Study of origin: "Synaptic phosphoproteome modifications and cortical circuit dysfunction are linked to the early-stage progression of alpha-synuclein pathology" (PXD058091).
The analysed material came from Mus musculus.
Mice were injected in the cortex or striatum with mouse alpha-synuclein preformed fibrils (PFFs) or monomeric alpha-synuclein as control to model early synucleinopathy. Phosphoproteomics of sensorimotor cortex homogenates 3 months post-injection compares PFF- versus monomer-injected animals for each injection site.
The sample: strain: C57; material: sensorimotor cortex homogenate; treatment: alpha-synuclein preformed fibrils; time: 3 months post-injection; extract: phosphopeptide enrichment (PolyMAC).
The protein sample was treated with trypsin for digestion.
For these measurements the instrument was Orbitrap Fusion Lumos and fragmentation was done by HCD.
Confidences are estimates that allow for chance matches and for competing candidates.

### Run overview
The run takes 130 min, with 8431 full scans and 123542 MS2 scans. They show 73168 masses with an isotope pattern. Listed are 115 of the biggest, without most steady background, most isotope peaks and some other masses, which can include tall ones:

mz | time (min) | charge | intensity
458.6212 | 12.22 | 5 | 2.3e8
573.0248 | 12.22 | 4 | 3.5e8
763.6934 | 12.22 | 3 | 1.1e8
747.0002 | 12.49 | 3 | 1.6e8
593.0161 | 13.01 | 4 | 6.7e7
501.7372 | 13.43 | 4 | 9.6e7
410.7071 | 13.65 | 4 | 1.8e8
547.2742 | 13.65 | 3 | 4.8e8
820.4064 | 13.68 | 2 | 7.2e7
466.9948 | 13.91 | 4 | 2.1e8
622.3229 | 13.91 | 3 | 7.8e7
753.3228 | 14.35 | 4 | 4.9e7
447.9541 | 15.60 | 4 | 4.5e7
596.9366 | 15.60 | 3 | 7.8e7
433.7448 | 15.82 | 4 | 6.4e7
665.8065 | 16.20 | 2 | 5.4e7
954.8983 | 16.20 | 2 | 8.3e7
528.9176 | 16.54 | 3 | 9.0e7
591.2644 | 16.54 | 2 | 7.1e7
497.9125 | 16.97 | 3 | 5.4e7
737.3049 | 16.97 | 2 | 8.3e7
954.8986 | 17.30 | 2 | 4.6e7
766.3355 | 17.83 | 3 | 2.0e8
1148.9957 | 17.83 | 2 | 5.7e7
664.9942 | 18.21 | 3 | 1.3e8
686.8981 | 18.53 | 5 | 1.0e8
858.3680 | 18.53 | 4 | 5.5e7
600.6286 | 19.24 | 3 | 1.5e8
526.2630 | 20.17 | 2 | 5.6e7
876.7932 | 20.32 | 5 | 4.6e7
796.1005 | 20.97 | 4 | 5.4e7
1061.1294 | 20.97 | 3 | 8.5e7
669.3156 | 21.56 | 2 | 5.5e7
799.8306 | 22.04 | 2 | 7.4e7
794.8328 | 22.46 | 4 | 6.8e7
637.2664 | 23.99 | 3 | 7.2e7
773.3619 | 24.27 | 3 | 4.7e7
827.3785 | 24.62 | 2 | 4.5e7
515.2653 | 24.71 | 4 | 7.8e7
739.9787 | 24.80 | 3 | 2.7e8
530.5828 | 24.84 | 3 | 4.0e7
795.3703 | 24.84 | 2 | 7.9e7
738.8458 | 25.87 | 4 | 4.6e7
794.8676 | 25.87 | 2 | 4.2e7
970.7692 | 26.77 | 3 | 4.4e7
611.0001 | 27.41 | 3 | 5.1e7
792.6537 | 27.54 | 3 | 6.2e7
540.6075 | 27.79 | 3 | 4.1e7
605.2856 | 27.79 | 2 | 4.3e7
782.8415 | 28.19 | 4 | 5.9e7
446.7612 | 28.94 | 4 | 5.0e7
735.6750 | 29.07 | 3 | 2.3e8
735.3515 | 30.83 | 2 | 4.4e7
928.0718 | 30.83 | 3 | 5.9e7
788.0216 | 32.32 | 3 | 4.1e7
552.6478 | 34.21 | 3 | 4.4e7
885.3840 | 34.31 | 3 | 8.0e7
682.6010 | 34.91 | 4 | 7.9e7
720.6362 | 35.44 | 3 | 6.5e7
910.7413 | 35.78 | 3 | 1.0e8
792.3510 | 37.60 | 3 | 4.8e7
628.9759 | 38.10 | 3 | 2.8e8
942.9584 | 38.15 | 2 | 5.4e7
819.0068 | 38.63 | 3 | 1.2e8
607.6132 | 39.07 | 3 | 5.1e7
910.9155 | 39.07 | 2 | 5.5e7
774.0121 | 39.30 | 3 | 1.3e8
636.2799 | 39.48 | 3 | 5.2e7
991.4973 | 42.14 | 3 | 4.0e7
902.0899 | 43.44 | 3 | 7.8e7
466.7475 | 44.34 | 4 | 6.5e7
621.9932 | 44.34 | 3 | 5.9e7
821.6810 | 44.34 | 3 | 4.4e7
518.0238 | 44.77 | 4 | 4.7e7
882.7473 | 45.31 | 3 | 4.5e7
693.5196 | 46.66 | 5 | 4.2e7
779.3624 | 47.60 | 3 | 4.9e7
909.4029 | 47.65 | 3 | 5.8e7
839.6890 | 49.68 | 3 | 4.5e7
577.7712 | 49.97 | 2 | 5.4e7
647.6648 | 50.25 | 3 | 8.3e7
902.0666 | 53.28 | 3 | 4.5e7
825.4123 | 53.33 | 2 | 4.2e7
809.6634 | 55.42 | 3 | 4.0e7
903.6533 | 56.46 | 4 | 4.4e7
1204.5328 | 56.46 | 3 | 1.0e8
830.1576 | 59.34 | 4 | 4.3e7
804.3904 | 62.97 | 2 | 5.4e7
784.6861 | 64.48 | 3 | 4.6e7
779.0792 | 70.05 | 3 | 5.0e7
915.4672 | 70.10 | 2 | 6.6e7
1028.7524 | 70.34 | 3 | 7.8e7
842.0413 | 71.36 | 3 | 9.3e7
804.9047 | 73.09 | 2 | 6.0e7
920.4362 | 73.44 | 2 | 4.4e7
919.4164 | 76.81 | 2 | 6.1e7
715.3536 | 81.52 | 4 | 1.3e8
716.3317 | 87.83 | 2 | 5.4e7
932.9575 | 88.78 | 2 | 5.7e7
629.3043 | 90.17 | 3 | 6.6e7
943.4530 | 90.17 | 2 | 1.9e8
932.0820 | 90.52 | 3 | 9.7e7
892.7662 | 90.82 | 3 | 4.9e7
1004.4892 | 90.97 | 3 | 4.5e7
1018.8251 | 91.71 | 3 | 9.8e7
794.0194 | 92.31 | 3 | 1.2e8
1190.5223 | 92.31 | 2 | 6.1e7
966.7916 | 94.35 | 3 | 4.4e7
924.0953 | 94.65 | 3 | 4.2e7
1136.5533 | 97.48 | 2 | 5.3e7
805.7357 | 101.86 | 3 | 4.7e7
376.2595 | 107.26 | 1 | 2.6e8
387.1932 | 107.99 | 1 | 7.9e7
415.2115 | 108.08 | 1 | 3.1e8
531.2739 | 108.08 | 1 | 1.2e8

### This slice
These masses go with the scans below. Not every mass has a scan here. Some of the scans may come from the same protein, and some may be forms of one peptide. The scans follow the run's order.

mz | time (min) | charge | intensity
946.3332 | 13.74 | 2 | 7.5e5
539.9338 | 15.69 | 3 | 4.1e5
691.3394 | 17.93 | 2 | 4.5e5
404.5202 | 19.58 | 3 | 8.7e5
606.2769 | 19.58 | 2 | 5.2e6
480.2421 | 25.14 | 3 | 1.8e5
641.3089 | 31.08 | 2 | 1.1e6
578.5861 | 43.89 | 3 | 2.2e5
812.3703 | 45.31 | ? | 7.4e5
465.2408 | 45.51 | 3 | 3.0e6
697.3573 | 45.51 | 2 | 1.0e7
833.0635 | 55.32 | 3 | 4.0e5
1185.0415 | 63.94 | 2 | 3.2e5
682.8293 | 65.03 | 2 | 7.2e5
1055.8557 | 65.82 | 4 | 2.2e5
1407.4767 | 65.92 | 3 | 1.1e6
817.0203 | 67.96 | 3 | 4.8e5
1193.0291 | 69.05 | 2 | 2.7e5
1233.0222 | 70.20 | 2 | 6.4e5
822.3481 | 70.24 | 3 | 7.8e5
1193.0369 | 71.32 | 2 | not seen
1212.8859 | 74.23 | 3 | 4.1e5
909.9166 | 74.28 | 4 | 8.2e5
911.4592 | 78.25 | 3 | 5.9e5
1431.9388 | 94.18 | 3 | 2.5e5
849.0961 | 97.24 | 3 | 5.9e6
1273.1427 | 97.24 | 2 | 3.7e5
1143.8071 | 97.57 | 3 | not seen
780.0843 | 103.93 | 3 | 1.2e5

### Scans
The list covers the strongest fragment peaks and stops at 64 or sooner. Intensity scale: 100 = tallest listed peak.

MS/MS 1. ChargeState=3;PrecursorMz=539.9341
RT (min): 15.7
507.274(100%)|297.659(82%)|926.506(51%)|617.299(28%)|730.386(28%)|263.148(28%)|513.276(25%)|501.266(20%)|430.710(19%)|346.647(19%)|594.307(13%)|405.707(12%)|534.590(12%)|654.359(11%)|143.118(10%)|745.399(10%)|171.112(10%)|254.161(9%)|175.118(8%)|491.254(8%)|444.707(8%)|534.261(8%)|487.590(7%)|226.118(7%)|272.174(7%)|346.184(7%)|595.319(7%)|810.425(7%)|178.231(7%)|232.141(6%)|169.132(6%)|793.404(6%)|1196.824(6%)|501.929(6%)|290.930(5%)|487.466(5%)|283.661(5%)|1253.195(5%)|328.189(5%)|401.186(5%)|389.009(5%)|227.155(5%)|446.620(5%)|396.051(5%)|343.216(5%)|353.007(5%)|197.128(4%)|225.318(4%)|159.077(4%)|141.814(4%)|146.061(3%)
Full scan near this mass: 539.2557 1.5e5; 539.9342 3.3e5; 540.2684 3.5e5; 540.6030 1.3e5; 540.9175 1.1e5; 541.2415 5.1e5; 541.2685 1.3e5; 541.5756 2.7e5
Matched peaks: 175.118 y1 +R, 272.174 y2 +P, 617.299 y6, 730.386 y7 +L, 926.506 y9 +PV, 254.161 b2 +RP, 263.148 b4 2+ +RD, 346.647 b5 2+ +S[+79.9663], 444.707 b7 2+ +PV, 594.307 b5-H3PO4, 297.659 b5-H3PO4 2+, 346.184 b6-H3PO4 2+, 507.274 precursor-H3PO4 3+, 534.261 precursor-NH3 3+, 169.132 internal-PV-CO, 197.128 internal-PV
Best candidate: RPRDS[+79.9663]PVLSNSGPR
Estimated probability: 0.99
Source protein: Endoplasmic reticulum transmembrane helix translocase (Atp13a1, Q9EPE9)

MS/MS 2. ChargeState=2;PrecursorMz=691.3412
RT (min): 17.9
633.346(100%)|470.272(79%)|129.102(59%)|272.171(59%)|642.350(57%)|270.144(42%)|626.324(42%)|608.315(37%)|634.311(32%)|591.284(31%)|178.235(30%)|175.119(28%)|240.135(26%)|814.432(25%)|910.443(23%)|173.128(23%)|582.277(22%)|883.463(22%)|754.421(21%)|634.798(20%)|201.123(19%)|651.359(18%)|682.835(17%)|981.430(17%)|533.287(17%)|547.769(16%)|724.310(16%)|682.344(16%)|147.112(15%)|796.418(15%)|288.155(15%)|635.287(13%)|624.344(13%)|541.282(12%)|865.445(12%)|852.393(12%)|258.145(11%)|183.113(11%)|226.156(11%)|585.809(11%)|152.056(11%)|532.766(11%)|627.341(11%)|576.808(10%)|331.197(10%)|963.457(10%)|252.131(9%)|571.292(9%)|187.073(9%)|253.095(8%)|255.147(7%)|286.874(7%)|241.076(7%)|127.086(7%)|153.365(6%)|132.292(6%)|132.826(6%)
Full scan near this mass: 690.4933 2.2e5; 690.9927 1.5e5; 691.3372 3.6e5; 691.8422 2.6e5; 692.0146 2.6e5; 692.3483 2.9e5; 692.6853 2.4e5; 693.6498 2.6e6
Matched peaks: 175.119 y1 +R, 272.171 y2 +P, 470.272 y4 +PT, 724.310 y6 +S[+79.9663]S, 852.393 y7 +K, 981.430 y8 +E, 547.769 y9 2+ +L, 591.284 y10 2+ +S, 634.798 y11 2+ +S, 201.123 b2 +LS, 288.155 b3 +S, 255.147 y2-NH3, 626.324 y6-H3PO4, 754.421 y7-H3PO4, 883.463 y8-H3PO4, 582.277 y10-H2O 2+, 585.809 y11-H3PO4 2+, 183.113 b2-H2O, 270.144 b3-H2O, 814.432 b8-H3PO4, 173.128 a2, 642.350 precursor-H3PO4 2+, 240.135 internal-EK-H2O, 258.145 internal-EK
Best candidate: LSSLEKS[+79.9663]SPTPR
Estimated probability: 0.80
Other contenders: LSSLEKSS[+79.9663]PTPR (prob. 0.15)
The doubt is over which residue is modified.
Source protein: Elongation factor 1-delta (Eef1d, Q91VK2)

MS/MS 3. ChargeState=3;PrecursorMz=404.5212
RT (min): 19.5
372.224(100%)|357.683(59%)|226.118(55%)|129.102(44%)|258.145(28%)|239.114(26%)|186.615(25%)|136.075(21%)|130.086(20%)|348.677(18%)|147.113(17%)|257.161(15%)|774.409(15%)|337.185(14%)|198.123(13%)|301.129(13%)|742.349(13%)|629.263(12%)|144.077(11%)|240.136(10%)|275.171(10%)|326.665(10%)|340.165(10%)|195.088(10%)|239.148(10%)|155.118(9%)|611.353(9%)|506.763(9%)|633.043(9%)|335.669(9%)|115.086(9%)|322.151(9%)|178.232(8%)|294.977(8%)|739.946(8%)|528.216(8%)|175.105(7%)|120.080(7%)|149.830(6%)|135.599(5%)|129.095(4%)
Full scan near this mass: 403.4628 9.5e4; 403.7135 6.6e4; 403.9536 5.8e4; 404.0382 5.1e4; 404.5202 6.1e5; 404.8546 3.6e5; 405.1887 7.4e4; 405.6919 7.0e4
Matched peaks: 147.113 y1 +K, 275.171 y2 +Q, 372.224 y3 +P, 186.615 y3 2+, 340.165 b3 +TTH, 129.102 y1-H2O, 130.086 y1-NH3, 257.161 y2-H2O, 258.145 y2-NH3, 611.353 y6-H3PO4, 774.409 y7-H3PO4, 506.763 y9-H3PO4 2+, 322.151 b3-H2O, 629.263 b6-H3PO4, 742.349 b7-H3PO4, 175.105 a2, 198.123 internal-PQ-CO, 226.118 internal-PQ, 239.114 internal-TH, 301.129 internal-HY, 136.075 imm Y
Best candidate: TTHYGS[+79.9663]LPQK
Estimated probability: 0.95
Source protein: Isoform 4 of Myelin basic protein (Mbp, P04370-4) (or a close relative)

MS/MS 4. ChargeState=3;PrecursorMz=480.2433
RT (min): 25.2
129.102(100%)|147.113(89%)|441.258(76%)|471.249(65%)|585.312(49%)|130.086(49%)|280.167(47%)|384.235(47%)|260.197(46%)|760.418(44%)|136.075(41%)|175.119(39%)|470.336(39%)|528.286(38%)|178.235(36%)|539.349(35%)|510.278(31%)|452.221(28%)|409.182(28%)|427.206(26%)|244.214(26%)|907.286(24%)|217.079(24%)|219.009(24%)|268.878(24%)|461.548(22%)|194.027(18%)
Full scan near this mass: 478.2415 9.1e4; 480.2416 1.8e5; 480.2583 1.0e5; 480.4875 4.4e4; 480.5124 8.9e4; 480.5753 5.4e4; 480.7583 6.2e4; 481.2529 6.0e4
Matched peaks: 147.113 y1 +K, 260.197 y2 +L, 470.336 y4 +PL, 427.206 y7 2+ +SES[+79.9663], 384.235 b4, 441.258 b5 +G, 528.286 b6 +S, 585.312 b7 +G, 129.102 y1-H2O, 130.086 y1-NH3, 539.349 y5-H3PO4, 510.278 b6-H2O
Best candidate: RVAGGSGSES[+79.9663]PLLK selected as M+1
Estimated probability: 0.95
Source protein: Phosphatidylserine synthase 2 (Ptdss2, Q9Z1X2)

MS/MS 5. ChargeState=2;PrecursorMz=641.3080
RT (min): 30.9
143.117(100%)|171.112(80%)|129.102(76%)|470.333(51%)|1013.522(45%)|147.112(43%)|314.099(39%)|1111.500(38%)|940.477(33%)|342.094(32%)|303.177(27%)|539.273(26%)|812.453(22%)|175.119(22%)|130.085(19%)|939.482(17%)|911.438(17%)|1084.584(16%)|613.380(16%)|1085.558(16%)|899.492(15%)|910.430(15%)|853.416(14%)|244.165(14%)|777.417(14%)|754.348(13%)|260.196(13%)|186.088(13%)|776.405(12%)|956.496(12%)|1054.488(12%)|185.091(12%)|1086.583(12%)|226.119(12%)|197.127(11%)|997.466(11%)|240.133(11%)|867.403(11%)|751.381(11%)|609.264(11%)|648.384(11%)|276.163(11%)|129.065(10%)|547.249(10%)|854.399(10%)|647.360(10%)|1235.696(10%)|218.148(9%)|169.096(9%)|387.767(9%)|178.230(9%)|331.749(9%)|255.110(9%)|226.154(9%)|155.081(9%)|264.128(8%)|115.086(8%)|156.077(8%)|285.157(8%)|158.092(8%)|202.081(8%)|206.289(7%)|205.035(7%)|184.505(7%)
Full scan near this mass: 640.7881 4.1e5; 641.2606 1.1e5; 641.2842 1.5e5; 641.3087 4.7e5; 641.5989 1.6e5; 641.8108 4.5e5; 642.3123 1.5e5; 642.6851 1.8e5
Matched peaks: 147.112 y1 +K, 260.196 y2 +L, 470.333 y4 +PL, 853.416 y7 +SES[+79.9663], 910.430 y8 +G, 997.466 y9 +S, 1054.488 y10 +G, 1111.500 y11 +G, 171.112 b2 +VA, 285.157 b4 +GG, 129.102 y1-H2O, 130.085 y1-NH3, 812.453 y8-H3PO4, 899.492 y9-H3PO4, 956.496 y10-H3PO4, 1013.522 y11-H3PO4, 547.249 y11-H2O 2+, 1084.584 y12-H3PO4, 143.117 a2, 129.065 internal-AG, 186.088 internal-AGG, 202.081 internal-GGS
Best candidate: VAGGSGSES[+79.9663]PLLK
Estimated probability: 0.85
Other contenders: VAGGSGS[+79.9663]ESPLLK (prob. 0.15)
The doubt is over which residue is modified.
Source protein: Phosphatidylserine synthase 2 (Ptdss2, Q9Z1X2)

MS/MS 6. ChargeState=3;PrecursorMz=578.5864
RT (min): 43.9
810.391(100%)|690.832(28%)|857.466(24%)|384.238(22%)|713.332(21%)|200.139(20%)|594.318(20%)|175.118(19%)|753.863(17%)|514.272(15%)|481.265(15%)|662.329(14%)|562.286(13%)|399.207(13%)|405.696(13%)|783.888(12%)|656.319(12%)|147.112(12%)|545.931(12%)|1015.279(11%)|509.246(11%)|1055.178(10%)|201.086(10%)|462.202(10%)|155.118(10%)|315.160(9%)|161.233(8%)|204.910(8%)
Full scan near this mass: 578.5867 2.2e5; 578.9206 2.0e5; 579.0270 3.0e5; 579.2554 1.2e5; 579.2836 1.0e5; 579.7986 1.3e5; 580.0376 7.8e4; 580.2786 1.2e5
Matched peaks: 175.118 y1 +R, 509.246 y5, 656.319 y6 +F, 713.332 y7 +G, 810.391 y8 +P, 405.696 y8 2+, 562.286 y11 2+ +GQK, 662.329 y13 2+ +AE, 690.832 y14 2+ +G, 783.888 y15 2+ +W, 545.931 precursor-H3PO4 3+, 201.086 internal-AE
Best candidate: S[+79.9663]WGAEGQKPGFGYGGR
Estimated probability: 0.99
Source protein: Isoform 4 of Myelin basic protein (Mbp, P04370-4) (or a close relative)

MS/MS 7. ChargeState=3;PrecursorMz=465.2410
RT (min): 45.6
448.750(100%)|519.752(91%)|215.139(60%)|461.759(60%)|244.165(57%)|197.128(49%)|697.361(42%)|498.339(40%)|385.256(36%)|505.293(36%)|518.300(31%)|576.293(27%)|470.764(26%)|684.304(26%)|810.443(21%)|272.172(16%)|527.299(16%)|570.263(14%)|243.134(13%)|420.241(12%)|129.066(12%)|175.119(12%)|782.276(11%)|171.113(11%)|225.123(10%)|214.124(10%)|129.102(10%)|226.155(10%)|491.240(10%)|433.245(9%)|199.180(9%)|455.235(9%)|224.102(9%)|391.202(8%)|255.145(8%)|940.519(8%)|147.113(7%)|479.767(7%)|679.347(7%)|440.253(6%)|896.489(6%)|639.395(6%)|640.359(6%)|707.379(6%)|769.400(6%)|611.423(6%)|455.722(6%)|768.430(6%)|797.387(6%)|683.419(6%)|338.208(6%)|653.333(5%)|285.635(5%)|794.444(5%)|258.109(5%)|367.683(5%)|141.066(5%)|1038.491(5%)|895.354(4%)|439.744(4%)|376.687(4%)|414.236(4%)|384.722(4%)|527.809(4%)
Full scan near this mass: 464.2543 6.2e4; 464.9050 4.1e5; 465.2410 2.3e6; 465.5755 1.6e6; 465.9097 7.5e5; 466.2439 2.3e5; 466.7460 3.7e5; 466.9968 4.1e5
Matched peaks: 147.113 y1 +K, 244.165 y2 +P, 391.202 y6 2+, 455.722 y7 2+ +E, 491.240 y8 2+ +A, 1038.491 y9 +G, 519.752 y9 2+, 576.293 y10 2+ +L, 243.134 b2 +EL, 129.102 y1-H2O, 226.155 y2-H2O, 414.236 y4-H3PO4, 683.419 y6-H3PO4, 940.519 y9-H3PO4, 470.764 y9-H3PO4 2+, 225.123 b2-H2O, 338.208 b3-H2O, 433.245 b8-NH3 2+, 215.139 a2, 697.361 precursor 2+, 258.109 internal-GAE
Best candidate: ELLGAELRTS[+79.9663]PK
Estimated probability: 0.90
Other contenders: ELLGAELRT[+79.9663]SPK (prob. 0.10)
The doubt is over which residue is modified.
Source protein: Arf-GAP with GTPase, ANK repeat and PH domain-containing protein 2 (Agap2, Q3UHD9)

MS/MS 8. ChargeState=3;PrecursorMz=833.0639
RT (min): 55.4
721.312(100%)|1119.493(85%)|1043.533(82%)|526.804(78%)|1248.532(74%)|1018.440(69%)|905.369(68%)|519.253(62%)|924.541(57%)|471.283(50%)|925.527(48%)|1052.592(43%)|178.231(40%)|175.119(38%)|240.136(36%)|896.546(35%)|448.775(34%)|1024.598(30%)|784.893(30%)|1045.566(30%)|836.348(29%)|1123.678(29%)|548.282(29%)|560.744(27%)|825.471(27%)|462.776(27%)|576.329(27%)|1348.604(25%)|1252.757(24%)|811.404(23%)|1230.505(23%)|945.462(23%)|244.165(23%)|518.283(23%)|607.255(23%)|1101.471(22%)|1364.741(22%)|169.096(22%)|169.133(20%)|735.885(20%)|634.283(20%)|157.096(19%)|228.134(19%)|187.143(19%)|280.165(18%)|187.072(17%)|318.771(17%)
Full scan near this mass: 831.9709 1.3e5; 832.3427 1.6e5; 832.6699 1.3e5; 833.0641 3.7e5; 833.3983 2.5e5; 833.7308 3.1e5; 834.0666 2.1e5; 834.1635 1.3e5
Matched peaks: 175.119 y1 +R, 519.253 y4 +TEN, 634.283 y5 +D, 721.312 y6 +S, 836.348 y7 +D, 471.283 b3 +KWR, 825.471 b7, 924.541 b8 +V, 462.776 b8 2+, 1052.592 b9 +Q, 526.804 b9 2+, 905.369 y8-H3PO4, 1018.440 y9-H3PO4, 1119.493 y10-H3PO4, 1248.532 y11-H3PO4, 1364.741 b12-NH3, 896.546 a8, 157.096 internal-GV, 228.134 internal-VQ
Best candidate: KWRPSIGVQVETIS[+79.9663]DSDTENR
Estimated probability: 0.99
Source protein: Disks large-associated protein 3 (Dlgap3, Q6PFD5)

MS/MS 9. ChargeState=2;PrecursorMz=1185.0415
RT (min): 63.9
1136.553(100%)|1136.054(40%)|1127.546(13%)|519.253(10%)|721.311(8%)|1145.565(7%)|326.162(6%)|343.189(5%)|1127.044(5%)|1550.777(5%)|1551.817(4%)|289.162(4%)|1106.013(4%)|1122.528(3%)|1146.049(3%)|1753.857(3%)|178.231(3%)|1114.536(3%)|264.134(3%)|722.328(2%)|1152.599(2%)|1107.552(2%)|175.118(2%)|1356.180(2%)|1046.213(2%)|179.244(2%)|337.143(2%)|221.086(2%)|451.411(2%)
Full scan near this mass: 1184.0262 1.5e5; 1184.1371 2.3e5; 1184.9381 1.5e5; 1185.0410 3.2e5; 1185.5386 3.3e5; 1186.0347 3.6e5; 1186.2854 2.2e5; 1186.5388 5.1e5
Matched peaks: 175.118 y1 +R, 289.162 y2 +N, 519.253 y4 +TE, 721.311 y6 +SD, 343.189 b2 +WR, 1152.599 b10, 326.162 b2-NH3, 1550.777 b14-H3PO4, 1136.054 precursor-H3PO4 2+, 1136.553 precursor-H3PO4 2+ 13C
Best candidate: WRPSIGVQVETIS[+79.9663]DSDTENR
Estimated probability: 0.45
Other contenders: WRPSIGVQVET[+79.9663]ISDSDTENR (prob. 0.30); WRPS[+79.9663]IGVQVETISDSDTENR (prob. 0.10)
The doubt is over which residue is modified.
Source protein: Disks large-associated protein 3 (Dlgap3, Q6PFD5)

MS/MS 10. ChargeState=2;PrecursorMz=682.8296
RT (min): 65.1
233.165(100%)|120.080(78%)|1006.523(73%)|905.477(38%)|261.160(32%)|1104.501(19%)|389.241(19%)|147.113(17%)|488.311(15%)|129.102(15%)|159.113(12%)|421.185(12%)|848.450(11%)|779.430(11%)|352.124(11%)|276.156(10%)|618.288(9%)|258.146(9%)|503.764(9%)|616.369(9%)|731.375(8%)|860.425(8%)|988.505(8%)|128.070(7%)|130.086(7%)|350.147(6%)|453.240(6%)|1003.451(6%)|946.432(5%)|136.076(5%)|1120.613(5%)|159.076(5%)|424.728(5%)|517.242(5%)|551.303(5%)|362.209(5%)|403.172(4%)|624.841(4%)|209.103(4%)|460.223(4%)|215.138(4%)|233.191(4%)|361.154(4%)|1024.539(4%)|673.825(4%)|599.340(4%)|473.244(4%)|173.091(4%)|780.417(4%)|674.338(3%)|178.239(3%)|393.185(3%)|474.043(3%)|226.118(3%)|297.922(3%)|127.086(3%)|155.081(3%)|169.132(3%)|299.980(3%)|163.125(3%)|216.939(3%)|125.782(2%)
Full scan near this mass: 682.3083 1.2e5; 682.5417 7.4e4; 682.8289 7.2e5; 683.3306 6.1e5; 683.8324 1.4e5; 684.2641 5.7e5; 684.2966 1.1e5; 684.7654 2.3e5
Matched peaks: 147.113 y1 +K, 276.156 y2 +E, 389.241 y3 +L, 488.311 y4 +V, 616.369 y5 +Q, 779.430 y6 +Y, 946.432 y7 +S[+79.9663], 1003.451 y8 +G, 1104.501 y9 +T, 261.160 b2 +FL, 362.209 b3 +T, 129.102 y1-H2O, 130.086 y1-NH3, 258.146 y2-H2O, 599.340 y5-NH3, 848.450 y7-H3PO4, 424.728 y7-H3PO4 2+, 905.477 y8-H3PO4, 453.240 y8-H3PO4 2+, 1006.523 y9-H3PO4, 503.764 y9-H3PO4 2+, 233.165 a2, 673.825 precursor-H2O 2+, 159.076 internal-TG, 215.138 internal-LT, 120.080 imm F, 136.076 imm Y
Best candidate: FLTGS[+79.9663]YQVLEK
Estimated probability: 0.99
Source protein: Arf-GAP with GTPase, ANK repeat and PH domain-containing protein 2 (Agap2, Q3UHD9)

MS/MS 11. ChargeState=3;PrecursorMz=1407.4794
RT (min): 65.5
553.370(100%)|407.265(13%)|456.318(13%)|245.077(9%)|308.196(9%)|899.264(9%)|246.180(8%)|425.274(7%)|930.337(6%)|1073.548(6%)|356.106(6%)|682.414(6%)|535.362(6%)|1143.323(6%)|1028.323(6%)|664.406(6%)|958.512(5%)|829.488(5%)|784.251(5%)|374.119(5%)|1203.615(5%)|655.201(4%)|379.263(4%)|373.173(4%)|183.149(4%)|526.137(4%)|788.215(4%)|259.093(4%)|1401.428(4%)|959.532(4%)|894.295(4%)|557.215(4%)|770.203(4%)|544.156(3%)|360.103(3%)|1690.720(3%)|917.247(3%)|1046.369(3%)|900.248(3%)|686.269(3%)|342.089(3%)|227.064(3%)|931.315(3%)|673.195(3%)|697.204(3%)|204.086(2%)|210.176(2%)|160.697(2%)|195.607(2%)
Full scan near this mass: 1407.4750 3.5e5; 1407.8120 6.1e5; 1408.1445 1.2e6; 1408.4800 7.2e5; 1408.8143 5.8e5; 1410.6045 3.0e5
Matched peaks: 246.180 y2 +VK, 456.318 y4 +PI, 553.370 y5 +P, 682.414 y6 +E, 829.488 y7 +F, 958.512 y8 +E, 1073.548 y9 +D, 1690.720 y14, 373.173 b3 +KED, 655.201 b5 +S[+79.9663]D, 784.251 b6 +E, 899.264 b7 +D, 1028.323 b8 +E, 1143.323 b9 +D, 1401.428 b11 +EE, 664.406 y6-H2O, 557.215 b5-H3PO4, 686.269 b6-H3PO4, 930.337 b8-H3PO4, 245.077 internal-ED, 259.093 internal-EE, 308.196 internal-PPI, 356.106 internal-EDE-H2O, 360.103 internal-DED, 374.119 internal-EDE, 407.265 internal-PPIV
Best candidate: KEDS[+79.9663]DEDEDEEDEDDS[+79.9663]DEDEDDEEEDEFEPPIVK
Estimated probability: 0.90
Source protein: Nucleolin (Ncl, P09405)

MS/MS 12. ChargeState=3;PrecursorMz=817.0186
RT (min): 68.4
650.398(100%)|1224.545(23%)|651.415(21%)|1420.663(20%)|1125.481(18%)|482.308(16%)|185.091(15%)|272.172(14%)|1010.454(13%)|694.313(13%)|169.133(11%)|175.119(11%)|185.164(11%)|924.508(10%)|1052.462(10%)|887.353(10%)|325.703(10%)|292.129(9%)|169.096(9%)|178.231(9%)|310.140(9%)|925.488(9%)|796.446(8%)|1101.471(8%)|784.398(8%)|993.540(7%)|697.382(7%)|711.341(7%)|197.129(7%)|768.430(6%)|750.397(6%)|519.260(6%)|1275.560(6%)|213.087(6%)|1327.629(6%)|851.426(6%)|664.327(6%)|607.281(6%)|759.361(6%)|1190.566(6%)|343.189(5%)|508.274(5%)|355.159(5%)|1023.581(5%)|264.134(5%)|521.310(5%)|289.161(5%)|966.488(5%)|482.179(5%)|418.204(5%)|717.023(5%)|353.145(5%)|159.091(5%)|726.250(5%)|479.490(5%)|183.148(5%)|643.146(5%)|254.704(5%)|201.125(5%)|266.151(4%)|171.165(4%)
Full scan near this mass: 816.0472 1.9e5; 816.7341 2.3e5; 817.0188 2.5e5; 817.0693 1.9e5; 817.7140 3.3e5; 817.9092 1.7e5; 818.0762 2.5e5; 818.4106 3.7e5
Matched peaks: 175.119 y1 +R, 289.161 y2 +N, 418.204 y3 +E, 519.260 y4 +T, 343.189 b2 +WR, 697.382 b6, 796.446 b7 +V, 924.508 b8 +Q, 1023.581 b9 +V, 159.091 imm W
Best candidate: WRPSIGVQVETIS[+79.9663]DS[+79.9663]DTENR
Estimated probability: 0.40
Other contenders: WRPSIGVQVET[+79.9663]IS[+79.9663]DSDTENR (prob. 0.30); WRPSIGVQVET[+79.9663]ISDS[+79.9663]DTENR (prob. 0.15)
The doubt is over which residue is modified.
Source protein: Disks large-associated protein 3 (Dlgap3, Q6PFD5)

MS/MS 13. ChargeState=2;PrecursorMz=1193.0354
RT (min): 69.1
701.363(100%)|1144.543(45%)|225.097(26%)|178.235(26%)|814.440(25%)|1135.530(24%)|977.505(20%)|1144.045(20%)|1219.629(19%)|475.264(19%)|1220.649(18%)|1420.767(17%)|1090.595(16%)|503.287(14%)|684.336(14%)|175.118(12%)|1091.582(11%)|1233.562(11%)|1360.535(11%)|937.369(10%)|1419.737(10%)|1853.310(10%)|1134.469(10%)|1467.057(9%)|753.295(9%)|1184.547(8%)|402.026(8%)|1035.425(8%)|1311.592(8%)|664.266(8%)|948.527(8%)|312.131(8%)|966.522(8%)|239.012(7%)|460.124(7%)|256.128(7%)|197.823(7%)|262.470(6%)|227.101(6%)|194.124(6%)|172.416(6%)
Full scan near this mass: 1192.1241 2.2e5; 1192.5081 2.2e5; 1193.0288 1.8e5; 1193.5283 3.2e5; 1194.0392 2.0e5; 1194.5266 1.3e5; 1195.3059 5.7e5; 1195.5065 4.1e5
Matched peaks: 175.118 y1 +R, 475.264 y4 +AQT, 701.363 y6 +PE, 814.440 y7 +I, 977.505 y8 +Y, 1090.595 y9 +I, 1219.629 y10 +E, 1419.737 y12 +SI, 225.097 b2 +HS, 312.131 b3 +S, 684.336 y6-NH3, 1144.045 precursor-H3PO4 2+, 227.101 internal-PE, 1144.543 precursor-H3PO4 2+ 13C
Best candidate: HSSATES[+79.9663]ADSIEIYIPEAQTR
Estimated probability: 0.55
Other contenders: HSSAT[+79.9663]ESADSIEIYIPEAQTR (prob. 0.30); HSS[+79.9663]ATESADSIEIYIPEAQTR (prob. 0.10)
The doubt is over which residue is modified.
Source protein: Disks large-associated protein 3 (Dlgap3, Q6PFD5)

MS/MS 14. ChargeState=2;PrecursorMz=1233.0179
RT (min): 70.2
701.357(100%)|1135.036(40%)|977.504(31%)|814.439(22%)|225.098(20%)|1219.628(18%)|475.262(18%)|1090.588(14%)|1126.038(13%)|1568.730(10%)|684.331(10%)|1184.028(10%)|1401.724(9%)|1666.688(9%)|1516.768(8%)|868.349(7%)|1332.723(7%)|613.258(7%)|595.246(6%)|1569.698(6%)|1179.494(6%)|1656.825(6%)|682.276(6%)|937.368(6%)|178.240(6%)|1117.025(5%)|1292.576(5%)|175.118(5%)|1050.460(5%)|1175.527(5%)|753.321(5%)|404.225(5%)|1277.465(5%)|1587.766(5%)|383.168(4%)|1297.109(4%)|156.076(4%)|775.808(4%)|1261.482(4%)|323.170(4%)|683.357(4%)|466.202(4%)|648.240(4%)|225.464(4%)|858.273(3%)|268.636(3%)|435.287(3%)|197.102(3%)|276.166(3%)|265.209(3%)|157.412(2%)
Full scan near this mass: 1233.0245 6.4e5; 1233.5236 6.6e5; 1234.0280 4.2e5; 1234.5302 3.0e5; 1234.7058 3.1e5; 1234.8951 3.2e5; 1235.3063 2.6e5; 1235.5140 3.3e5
Matched peaks: 175.118 y1 +R, 276.166 y2 +T, 404.225 y3 +Q, 475.262 y4 +A, 701.357 y6 +PE, 814.439 y7 +I, 977.504 y8 +Y, 1090.588 y9 +I, 1219.628 y10 +E, 1332.723 y11 +I, 225.098 b2 +HS, 383.168 b4 +SA, 613.258 b6 +TE, 684.331 y6-NH3, 1401.724 y12-H3PO4, 1516.768 y13-H3PO4, 466.202 b5-H2O, 595.246 b6-H2O, 682.276 b7-H3PO4, 753.321 b8-H3PO4, 868.349 b9-H3PO4, 1277.465 b12-H3PO4, 1666.688 b15-H3PO4, 197.102 a2, 1184.028 precursor-H3PO4 2+
Best candidate: HSSATES[+79.9663]ADS[+79.9663]IEIYIPEAQTR
Estimated probability: 0.95
Source protein: Disks large-associated protein 3 (Dlgap3, Q6PFD5)

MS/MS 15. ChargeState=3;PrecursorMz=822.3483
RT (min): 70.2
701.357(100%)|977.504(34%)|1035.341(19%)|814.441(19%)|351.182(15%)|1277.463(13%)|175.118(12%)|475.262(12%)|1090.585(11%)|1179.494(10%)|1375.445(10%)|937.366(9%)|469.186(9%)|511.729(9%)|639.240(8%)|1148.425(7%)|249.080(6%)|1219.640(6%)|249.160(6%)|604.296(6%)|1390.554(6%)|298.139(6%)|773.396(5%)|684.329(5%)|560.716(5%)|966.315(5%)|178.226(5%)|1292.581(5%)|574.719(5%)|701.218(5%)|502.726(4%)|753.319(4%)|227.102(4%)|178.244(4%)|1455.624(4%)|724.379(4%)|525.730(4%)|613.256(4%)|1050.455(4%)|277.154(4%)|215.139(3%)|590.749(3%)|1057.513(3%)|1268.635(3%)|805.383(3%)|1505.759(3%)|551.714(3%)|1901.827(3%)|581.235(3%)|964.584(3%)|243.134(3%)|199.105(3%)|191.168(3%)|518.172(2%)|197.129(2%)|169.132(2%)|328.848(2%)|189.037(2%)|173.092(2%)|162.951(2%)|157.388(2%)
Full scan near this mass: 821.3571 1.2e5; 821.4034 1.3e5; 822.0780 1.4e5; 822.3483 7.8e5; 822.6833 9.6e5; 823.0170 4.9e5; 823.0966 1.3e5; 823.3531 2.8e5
The same neutral mass as scan 14, at another charge and at about the same time. Recurring here: scan 14's b6, y1, y4, y6, y7, y8, y9 and y10.
Matched peaks: 175.118 y1 +R, 475.262 y4 +AQT, 701.357 y6 +PE, 351.182 y6 2+, 814.441 y7 +I, 977.504 y8 +Y, 1090.585 y9 +I, 1219.640 y10 +E, 613.256 b6, 966.315 b9 +S[+79.9663]AD, 1375.445 b12 +S[+79.9663]IE, 684.329 y6-NH3, 753.319 b8-H3PO4, 1035.341 b10-H3PO4, 518.172 b10-H3PO4 2+, 1148.425 b11-H3PO4, 574.719 b11-H3PO4 2+, 1277.463 b12-H3PO4, 639.240 b12-H3PO4 2+, 1390.554 b13-H3PO4, 173.092 internal-AT, 199.105 internal-PE-CO, 215.139 internal-IE-CO, 227.102 internal-PE, 243.134 internal-IE, 249.160 internal-IY-CO, 277.154 internal-IY, 298.139 internal-PEA
Best candidate: HSSATES[+79.9663]ADS[+79.9663]IEIYIPEAQTR
Estimated probability: 0.85
Other contenders: HS[+79.9663]SATESADS[+79.9663]IEIYIPEAQTR (prob. 0.05)
The doubt is over which residue is modified.
Source protein: Disks large-associated protein 3 (Dlgap3, Q6PFD5)

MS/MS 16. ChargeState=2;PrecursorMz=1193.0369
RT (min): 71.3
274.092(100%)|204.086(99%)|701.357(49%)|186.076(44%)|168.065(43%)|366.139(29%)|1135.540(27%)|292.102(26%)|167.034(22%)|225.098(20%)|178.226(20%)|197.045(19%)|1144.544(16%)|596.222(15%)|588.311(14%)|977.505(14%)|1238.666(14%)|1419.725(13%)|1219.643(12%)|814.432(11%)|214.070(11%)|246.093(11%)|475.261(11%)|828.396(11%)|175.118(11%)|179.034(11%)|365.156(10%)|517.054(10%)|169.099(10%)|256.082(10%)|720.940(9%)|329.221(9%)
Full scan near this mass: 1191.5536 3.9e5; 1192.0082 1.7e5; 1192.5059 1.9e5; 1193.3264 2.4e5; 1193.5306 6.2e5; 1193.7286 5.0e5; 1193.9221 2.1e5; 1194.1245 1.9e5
Matched peaks: 175.118 y1 +R, 475.261 y4 +AQT, 701.357 y6 +PE, 814.432 y7 +I, 977.505 y8 +Y, 1219.643 y10 +EI, 1419.725 y12 +SI, 225.098 b2 +HS, 365.156 b4-H2O
Best candidate: HSSATES[+79.9663]ADSIEIYIPEAQTR
Estimated probability: 0.35
Other contenders: HSS[+79.9663]ATESADSIEIYIPEAQTR (prob. 0.30); HSSAT[+79.9663]ESADSIEIYIPEAQTR (prob. 0.20)
The doubt is over which residue is modified.
Source protein: Disks large-associated protein 3 (Dlgap3, Q6PFD5)

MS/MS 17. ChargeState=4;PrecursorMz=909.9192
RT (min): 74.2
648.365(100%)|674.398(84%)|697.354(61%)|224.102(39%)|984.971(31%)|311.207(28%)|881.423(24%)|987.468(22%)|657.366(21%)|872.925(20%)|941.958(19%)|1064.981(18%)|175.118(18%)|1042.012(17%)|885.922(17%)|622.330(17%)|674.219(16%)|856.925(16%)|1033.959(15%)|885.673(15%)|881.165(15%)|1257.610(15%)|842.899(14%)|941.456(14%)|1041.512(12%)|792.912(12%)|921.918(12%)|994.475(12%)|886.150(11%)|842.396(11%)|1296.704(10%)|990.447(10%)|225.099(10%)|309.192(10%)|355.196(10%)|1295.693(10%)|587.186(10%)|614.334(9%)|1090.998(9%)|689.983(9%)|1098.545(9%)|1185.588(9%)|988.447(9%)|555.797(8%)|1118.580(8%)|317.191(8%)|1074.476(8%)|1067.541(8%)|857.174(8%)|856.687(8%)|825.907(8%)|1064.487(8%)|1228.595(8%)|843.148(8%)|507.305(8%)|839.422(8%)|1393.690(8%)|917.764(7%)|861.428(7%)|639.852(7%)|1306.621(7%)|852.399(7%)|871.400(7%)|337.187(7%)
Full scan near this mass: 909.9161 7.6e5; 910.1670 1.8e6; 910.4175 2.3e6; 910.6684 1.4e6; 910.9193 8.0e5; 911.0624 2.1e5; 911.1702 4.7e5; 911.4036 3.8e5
Matched peaks: 175.118 y1 +R, 317.191 y3 +AA, 674.398 y6 +PFL, 555.797 y9 2+ +RLS[+79.9663], 1393.690 y12 +PAD, 697.354 y12 2+, 921.918 y16 2+, 990.447 y17 2+ +H, 1033.959 y18 2+ +S, 1064.981 b21 2+, 648.365 y12-H3PO4 2+, 792.912 y15-H3PO4 2+, 872.925 y16-H3PO4 2+, 941.456 y17-H3PO4 2+, 984.971 y18-H3PO4 2+, 1041.512 y19-H3PO4 2+, 1228.595 y23-H3PO4 2+, 355.196 b4-H3PO4, 657.366 b7-H3PO4, 225.099 internal-SH, 941.958 y17-H3PO4 2+ 13C, 1042.012 y19-H3PO4 2+ 13C
Best candidate: ATS[+79.9663]LKSSEAAGSSSLISHC[+57.0215]SSDPADRLS[+79.9663]PFLAAR
Estimated probability: 0.30
Other contenders: AT[+79.9663]SLKSSEAAGSSSLISHC[+57.0215]SSDPADRLS[+79.9663]PFLAAR (prob. 0.20); ATSLKSS[+79.9663]EAAGSSSLISHC[+57.0215]SSDPADRLS[+79.9663]PFLAAR (prob. 0.15); ATSLKS[+79.9663]SEAAGSSSLISHC[+57.0215]SSDPADRLS[+79.9663]PFLAAR (prob. 0.10)
The doubt is over which residue is modified.
Source protein: TBC1 domain family member 24 (Tbc1d24, Q3UUG6), if the peptide is right

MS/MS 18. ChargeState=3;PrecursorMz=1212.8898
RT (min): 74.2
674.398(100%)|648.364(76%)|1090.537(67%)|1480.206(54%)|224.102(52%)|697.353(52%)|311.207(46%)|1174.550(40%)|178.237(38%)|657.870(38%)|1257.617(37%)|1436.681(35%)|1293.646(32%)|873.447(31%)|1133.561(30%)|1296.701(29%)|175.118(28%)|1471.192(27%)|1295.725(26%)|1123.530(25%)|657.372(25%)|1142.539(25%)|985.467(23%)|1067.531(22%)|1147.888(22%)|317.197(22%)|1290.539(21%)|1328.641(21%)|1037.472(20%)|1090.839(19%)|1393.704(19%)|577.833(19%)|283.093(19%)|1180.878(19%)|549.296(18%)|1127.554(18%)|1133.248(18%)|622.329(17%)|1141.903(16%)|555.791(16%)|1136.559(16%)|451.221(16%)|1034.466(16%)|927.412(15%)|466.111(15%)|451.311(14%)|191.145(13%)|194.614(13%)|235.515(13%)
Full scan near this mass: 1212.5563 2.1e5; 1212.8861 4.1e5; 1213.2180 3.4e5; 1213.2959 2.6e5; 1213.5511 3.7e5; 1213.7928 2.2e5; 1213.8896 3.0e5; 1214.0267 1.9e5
Matched peaks: 175.118 y1 +R, 317.197 y3 +AA, 674.398 y6 +PFL, 555.791 y9 2+ +RLS[+79.9663], 1393.704 y12 +PAD, 697.353 y12 2+, 657.372 y6-NH3, 1295.725 y12-H3PO4, 648.364 y12-H3PO4 2+
Best candidate: ATSLKS[+79.9663]SEAAGSSSLISHC[+57.0215]SSDPADRLS[+79.9663]PFLAAR
Estimated probability: 0.10
Other contenders: ATSLKSS[+79.9663]EAAGSSSLISHC[+57.0215]SSDPADRLS[+79.9663]PFLAAR (prob. 0.10); ATS[+79.9663]LKSSEAAGSSSLISHC[+57.0215]SSDPADRLS[+79.9663]PFLAAR (prob. 0.10); ATSLKSSEAAGSSSLIS[+79.9663]HC[+57.0215]SSDPADRLS[+79.9663]PFLAAR (prob. 0.05)
The doubt is over which residue is modified.
Source protein: TBC1 domain family member 24 (Tbc1d24, Q3UUG6), if the peptide is right

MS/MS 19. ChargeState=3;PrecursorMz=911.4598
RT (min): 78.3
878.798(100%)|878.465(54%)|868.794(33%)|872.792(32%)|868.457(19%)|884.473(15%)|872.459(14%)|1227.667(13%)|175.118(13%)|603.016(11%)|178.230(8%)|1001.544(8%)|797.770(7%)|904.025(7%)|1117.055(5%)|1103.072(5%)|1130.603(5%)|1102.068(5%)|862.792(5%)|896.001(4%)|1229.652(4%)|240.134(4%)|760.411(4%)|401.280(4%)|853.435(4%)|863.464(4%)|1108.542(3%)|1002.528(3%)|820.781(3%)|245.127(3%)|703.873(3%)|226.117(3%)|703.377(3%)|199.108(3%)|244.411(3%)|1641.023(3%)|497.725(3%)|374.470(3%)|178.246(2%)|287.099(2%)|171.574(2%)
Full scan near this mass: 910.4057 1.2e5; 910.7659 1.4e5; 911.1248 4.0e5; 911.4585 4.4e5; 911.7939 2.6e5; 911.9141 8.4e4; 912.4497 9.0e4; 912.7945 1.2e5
Matched peaks: 175.118 y1 +R, 401.280 y3 +LL, 884.473 y7, 1130.603 y9 +FV, 1227.667 y10 +P, 904.025 y15 2+, 1001.544 y17-NH3 2+, 1102.068 y19-NH3 2+, 703.873 b14-H3PO4 2+, 1117.055 b21-H3PO4 2+, 878.465 precursor-H3PO4 3+, 878.798 precursor-H3PO4 3+ 13C
Best candidate: S[+79.9663]SSLGNSPDRGPLRPFVPEQELLR selected as M+1
Estimated probability: 0.35
Other contenders: SSSLGNS[+79.9663]PDRGPLRPFVPEQELLR selected as M+1 (prob. 0.20); SS[+79.9663]SLGNSPDRGPLRPFVPEQELLR selected as M+1 (prob. 0.15); SSS[+79.9663]LGNSPDRGPLRPFVPEQELLR selected as M+1 (prob. 0.15)
The doubt is over which residue is modified.
Source protein: Alpha-tubulin N-acetyltransferase 1 (Atat1, Q8K341)

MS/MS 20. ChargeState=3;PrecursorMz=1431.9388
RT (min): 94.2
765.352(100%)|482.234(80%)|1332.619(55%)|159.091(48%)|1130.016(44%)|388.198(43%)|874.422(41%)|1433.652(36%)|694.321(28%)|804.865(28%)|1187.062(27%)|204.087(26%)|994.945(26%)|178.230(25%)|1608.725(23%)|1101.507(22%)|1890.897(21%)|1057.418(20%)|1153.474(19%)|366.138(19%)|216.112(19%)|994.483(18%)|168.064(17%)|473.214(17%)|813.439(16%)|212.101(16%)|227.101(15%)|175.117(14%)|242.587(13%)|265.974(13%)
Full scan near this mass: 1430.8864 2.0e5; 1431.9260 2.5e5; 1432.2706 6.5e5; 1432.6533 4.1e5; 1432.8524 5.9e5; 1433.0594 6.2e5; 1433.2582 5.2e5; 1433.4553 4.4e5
Matched peaks: 175.117 y1 +R, 482.234 y4 +GSY, 694.321 y6 +PD, 765.352 y7 +A, 1153.474 y10 +C[+57.0215]LD, 1608.725 y15, 804.865 y15 2+, 994.945 y19 2+, 1101.507 y21 2+ +GR, 1130.016 y22 2+ +G, 212.101 b3-H2O, 227.101 internal-EP, 159.091 imm W
Best candidate: ATGWWS[+79.9663]SDDNLDSDSGFLGGRPPGEPGGPFC[+57.0215]LDAPDGSYR selected as M+1
Estimated probability: 0.15
Other contenders: ATGWWSSDDNLDS[+79.9663]DSGFLGGRPPGEPGGPFC[+57.0215]LDAPDGSYR selected as M+1 (prob. 0.15); ATGWWSS[+79.9663]DDNLDSDSGFLGGRPPGEPGGPFC[+57.0215]LDAPDGSYR selected as M+1 (prob. 0.10); ATGWWSSDDNLDSDS[+79.9663]GFLGGRPPGEPGGPFC[+57.0215]LDAPDGSYR selected as M+1 (prob. 0.10)
The doubt is over which residue is modified.
Source protein: Disks large-associated protein 3 (Dlgap3, Q6PFD5), if the peptide is right

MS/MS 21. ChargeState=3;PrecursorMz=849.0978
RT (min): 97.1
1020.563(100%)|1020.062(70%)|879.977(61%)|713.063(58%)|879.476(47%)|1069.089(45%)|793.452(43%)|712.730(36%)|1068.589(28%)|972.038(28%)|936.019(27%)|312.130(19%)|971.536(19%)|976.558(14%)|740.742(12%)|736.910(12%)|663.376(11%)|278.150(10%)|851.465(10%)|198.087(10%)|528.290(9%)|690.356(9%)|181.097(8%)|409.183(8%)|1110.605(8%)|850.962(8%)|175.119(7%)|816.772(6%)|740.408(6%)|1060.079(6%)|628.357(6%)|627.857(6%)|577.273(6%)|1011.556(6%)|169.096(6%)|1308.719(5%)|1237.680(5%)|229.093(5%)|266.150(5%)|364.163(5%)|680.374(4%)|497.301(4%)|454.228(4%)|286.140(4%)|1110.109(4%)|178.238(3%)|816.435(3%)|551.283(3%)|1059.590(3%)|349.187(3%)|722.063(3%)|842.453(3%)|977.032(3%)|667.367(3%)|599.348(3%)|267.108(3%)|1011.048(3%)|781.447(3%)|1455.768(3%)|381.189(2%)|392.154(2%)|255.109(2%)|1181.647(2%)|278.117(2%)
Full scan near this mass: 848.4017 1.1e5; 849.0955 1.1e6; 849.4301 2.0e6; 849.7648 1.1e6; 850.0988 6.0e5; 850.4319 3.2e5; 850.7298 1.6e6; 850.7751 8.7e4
Matched peaks: 175.119 y1 +R, 528.290 y5, 497.301 y9 2+, 599.348 y11 2+ +GF, 627.857 y12 2+ +G, 663.376 y13 2+ +A, 736.910 y14 2+ +F, 793.452 y15 2+ +L, 850.962 y16 2+ +D, 879.476 y17 2+ +G, 936.019 y18 2+ +L, 971.536 y19 2+ +A, 1020.062 y20 2+ +P, 1068.589 y21 2+ +P, 229.093 b3 +GGN, 667.367 y6-NH3, 1237.680 y12-NH3, 1308.719 y13-NH3, 842.453 y16-NH3 2+, 1011.556 y20-NH3 2+, 1059.590 y21-H2O 2+, 1060.079 y21-NH3 2+, 1110.109 y22-H3PO4 2+, 312.130 b4-H3PO4, 409.183 b5-H3PO4, 577.273 b7-H3PO4, 690.356 b8-H3PO4, 816.435 precursor-H3PO4 3+, 169.096 internal-PA, 266.150 internal-PPA, 286.140 internal-LGD, 454.228 internal-PALGD, 551.283 internal-PPALGD, 628.357 y12 2+ 13C, 816.772 precursor-H3PO4 3+ 13C, 851.465 y16 2+ 13C, 879.977 y17 2+ 13C, 972.038 y19 2+ 13C, 1020.563 y20 2+ 13C, 1069.089 y21 2+ 13C, 1110.605 y22-H3PO4 2+ 13C
Best candidate: GGNT[+79.9663]PPALGDLFAGGFPVLRPAGQR
Estimated probability: 0.99
Source protein: WAS/WASL-interacting protein family member 3 (Wipf3, P0C7L0)

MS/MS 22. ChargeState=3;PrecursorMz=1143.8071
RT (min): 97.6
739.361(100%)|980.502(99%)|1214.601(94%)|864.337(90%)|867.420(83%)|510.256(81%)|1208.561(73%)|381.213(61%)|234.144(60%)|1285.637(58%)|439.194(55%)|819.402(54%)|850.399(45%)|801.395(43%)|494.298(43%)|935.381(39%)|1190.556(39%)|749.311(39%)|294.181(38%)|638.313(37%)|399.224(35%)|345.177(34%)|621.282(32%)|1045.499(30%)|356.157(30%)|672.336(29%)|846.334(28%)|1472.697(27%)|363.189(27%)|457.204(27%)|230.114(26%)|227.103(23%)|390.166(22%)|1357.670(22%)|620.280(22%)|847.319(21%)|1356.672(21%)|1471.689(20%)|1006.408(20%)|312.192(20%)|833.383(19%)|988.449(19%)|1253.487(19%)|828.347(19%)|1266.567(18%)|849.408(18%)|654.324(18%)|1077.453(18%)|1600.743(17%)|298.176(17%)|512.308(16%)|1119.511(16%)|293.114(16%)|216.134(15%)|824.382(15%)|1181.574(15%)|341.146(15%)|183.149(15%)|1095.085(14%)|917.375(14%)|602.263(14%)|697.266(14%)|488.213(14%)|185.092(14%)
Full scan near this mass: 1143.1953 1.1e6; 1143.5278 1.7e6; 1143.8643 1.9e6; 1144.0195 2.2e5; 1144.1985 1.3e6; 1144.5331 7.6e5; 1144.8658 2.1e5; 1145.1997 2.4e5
Matched peaks: 1119.511 y10, 1266.567 y11 +F, 1253.487 y22 2+, 621.282 b11 2+, 739.361 b6-NH3, 828.347 b15-H3PO4 2+
Best candidate: QQFHSKPADSDS[+79.9663]DDDPLEAFMAEVEDQAAR
Estimated probability: 0.45
Other contenders: QQFHSKPADS[+79.9663]DSDDDPLEAFMAEVEDQAAR (prob. 0.10)
The doubt is over which residue is modified.
Source protein: ATP-dependent RNA helicase DDX42 (Ddx42, Q810A7), if the peptide is right
Likely co-fragmented peptide: SPLTIC[+57.0215]FPEYPGSNTYEDAAAYIQTQFESK (3+), giving 185.092 b2, 234.144 y2, 298.176 b3, 363.189 y3, 399.224 b4, 510.256 y4, 512.308 b5, 638.313 y5, 672.336 b6, 819.402 b7, 867.420 y7, 980.502 y8, 1045.499 b9, 1208.561 b10, 1214.601 y10, 1285.637 y11, 1356.672 y12, 1600.743 y14

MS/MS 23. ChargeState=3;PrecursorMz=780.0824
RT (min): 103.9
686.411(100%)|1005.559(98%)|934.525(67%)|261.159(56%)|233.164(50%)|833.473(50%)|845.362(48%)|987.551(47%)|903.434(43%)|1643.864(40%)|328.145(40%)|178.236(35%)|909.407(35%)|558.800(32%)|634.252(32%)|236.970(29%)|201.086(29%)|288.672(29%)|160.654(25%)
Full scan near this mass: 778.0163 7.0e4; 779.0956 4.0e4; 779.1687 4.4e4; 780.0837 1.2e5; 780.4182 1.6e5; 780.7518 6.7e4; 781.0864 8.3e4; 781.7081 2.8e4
Matched peaks: 686.411 y6, 833.473 y7 +F, 934.525 y8 +T, 1005.559 y9 +A, 261.159 b2 +FL, 987.551 y9-H2O, 1643.864 y16-NH3, 903.434 b9-H2O, 233.164 a2, 201.086 internal-AE
Best candidate: FLLSGC[+57.0215]AATVAELATFPLDLTK
Estimated probability: 0.60
Source protein: Mitochondrial uncoupling protein 4 (Slc25a27, Q9D6D0), if the peptide is right

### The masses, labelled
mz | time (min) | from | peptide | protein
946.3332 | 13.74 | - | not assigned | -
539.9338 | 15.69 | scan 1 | RPRDS[+79.9663]PVLSNSGPR | Atp13a1
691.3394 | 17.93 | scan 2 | LSSLEKS[+79.9663]SPTPR (site uncertain) | Eef1d
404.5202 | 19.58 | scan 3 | TTHYGS[+79.9663]LPQK | Mbp (or a close relative)
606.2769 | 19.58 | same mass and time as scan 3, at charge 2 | TTHYGS[+79.9663]LPQK | Mbp (or a close relative)
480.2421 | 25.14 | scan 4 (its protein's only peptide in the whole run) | RVAGGSGSES[+79.9663]PLLK selected as M+1 | Ptdss2 (rests on one peptide)
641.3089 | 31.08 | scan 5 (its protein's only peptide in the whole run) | VAGGSGSES[+79.9663]PLLK (site uncertain) | Ptdss2 (rests on one peptide)
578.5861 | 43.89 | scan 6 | S[+79.9663]WGAEGQKPGFGYGGR | Mbp (or a close relative)
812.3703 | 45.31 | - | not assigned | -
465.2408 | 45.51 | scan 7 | ELLGAELRTS[+79.9663]PK (site uncertain) | Agap2
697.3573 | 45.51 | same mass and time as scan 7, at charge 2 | ELLGAELRTS[+79.9663]PK (site uncertain) | Agap2
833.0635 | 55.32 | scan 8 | KWRPSIGVQVETIS[+79.9663]DSDTENR | Dlgap3
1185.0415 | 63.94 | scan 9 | WRPSIGVQVETIS[+79.9663]DSDTENR (site uncertain) | Dlgap3
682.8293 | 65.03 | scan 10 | FLTGS[+79.9663]YQVLEK | Agap2
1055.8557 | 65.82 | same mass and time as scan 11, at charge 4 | KEDS[+79.9663]DEDEDEEDEDDS[+79.9663]DEDEDDEEEDEFEPPIVK | Ncl
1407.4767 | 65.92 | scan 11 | KEDS[+79.9663]DEDEDEEDEDDS[+79.9663]DEDEDDEEEDEFEPPIVK | Ncl
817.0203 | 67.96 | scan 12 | WRPSIGVQVETIS[+79.9663]DS[+79.9663]DTENR (site uncertain) | Dlgap3
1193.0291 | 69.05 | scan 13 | HSSATES[+79.9663]ADSIEIYIPEAQTR (site uncertain) | Dlgap3
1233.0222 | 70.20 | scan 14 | HSSATES[+79.9663]ADS[+79.9663]IEIYIPEAQTR | Dlgap3
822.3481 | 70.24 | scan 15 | HSSATES[+79.9663]ADS[+79.9663]IEIYIPEAQTR (site uncertain) | Dlgap3
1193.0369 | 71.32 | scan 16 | HSSATES[+79.9663]ADSIEIYIPEAQTR (site uncertain) | Dlgap3
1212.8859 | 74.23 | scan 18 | ATSLKS[+79.9663]SEAAGSSSLISHC[+57.0215]SSDPADRLS[+79.9663]PFLAAR (only a guess) | Tbc1d24, if the peptide is right
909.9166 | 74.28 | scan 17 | ATS[+79.9663]LKSSEAAGSSSLISHC[+57.0215]SSDPADRLS[+79.9663]PFLAAR (only a guess) | Tbc1d24, if the peptide is right
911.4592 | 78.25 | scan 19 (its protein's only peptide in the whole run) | S[+79.9663]SSLGNSPDRGPLRPFVPEQELLR selected as M+1 (site uncertain) | Atat1 (rests on one peptide)
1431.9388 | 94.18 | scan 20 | ATGWWS[+79.9663]SDDNLDSDSGFLGGRPPGEPGGPFC[+57.0215]LDAPDGSYR selected as M+1 (only a guess) | Dlgap3, if the peptide is right
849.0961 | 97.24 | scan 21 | GGNT[+79.9663]PPALGDLFAGGFPVLRPAGQR | Wipf3
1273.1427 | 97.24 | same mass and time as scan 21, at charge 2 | GGNT[+79.9663]PPALGDLFAGGFPVLRPAGQR | Wipf3
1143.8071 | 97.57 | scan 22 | QQFHSKPADSDS[+79.9663]DDDPLEAFMAEVEDQAAR (only a guess) | Ddx42, if the peptide is right
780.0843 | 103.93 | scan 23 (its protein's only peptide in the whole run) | FLLSGC[+57.0215]AATVAELATFPLDLTK (uncertain) | Slc25a27, if the peptide is right (rests on one peptide)

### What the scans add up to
- Scans 3 and 6: 2 peptides of Isoform 4 of Myelin basic protein (Mbp, P04370-4). These scans cover residues 89-98 and 139-154 of its 195 residues. Each could also come from a close relative.
- Scans 4 and 5: 2 peptides of Phosphatidylserine synthase 2 (Ptdss2, Q9Z1X2). These scans cover residues 7-20 of its 473 residues.
- Scans 7 and 10: 2 peptides of Arf-GAP with GTPase, ANK repeat and PH domain-containing protein 2 (Agap2, Q3UHD9). These scans cover residues 373-384 and 420-430 of its 1186 residues.
- Scans 8, 9, 12, 13, 14, 15 and 16: 3 peptides of Disks large-associated protein 3 (Dlgap3, Q6PFD5). These scans cover residues 628-648 and 956-976 of its 977 residues. Scan 20 may belong here too.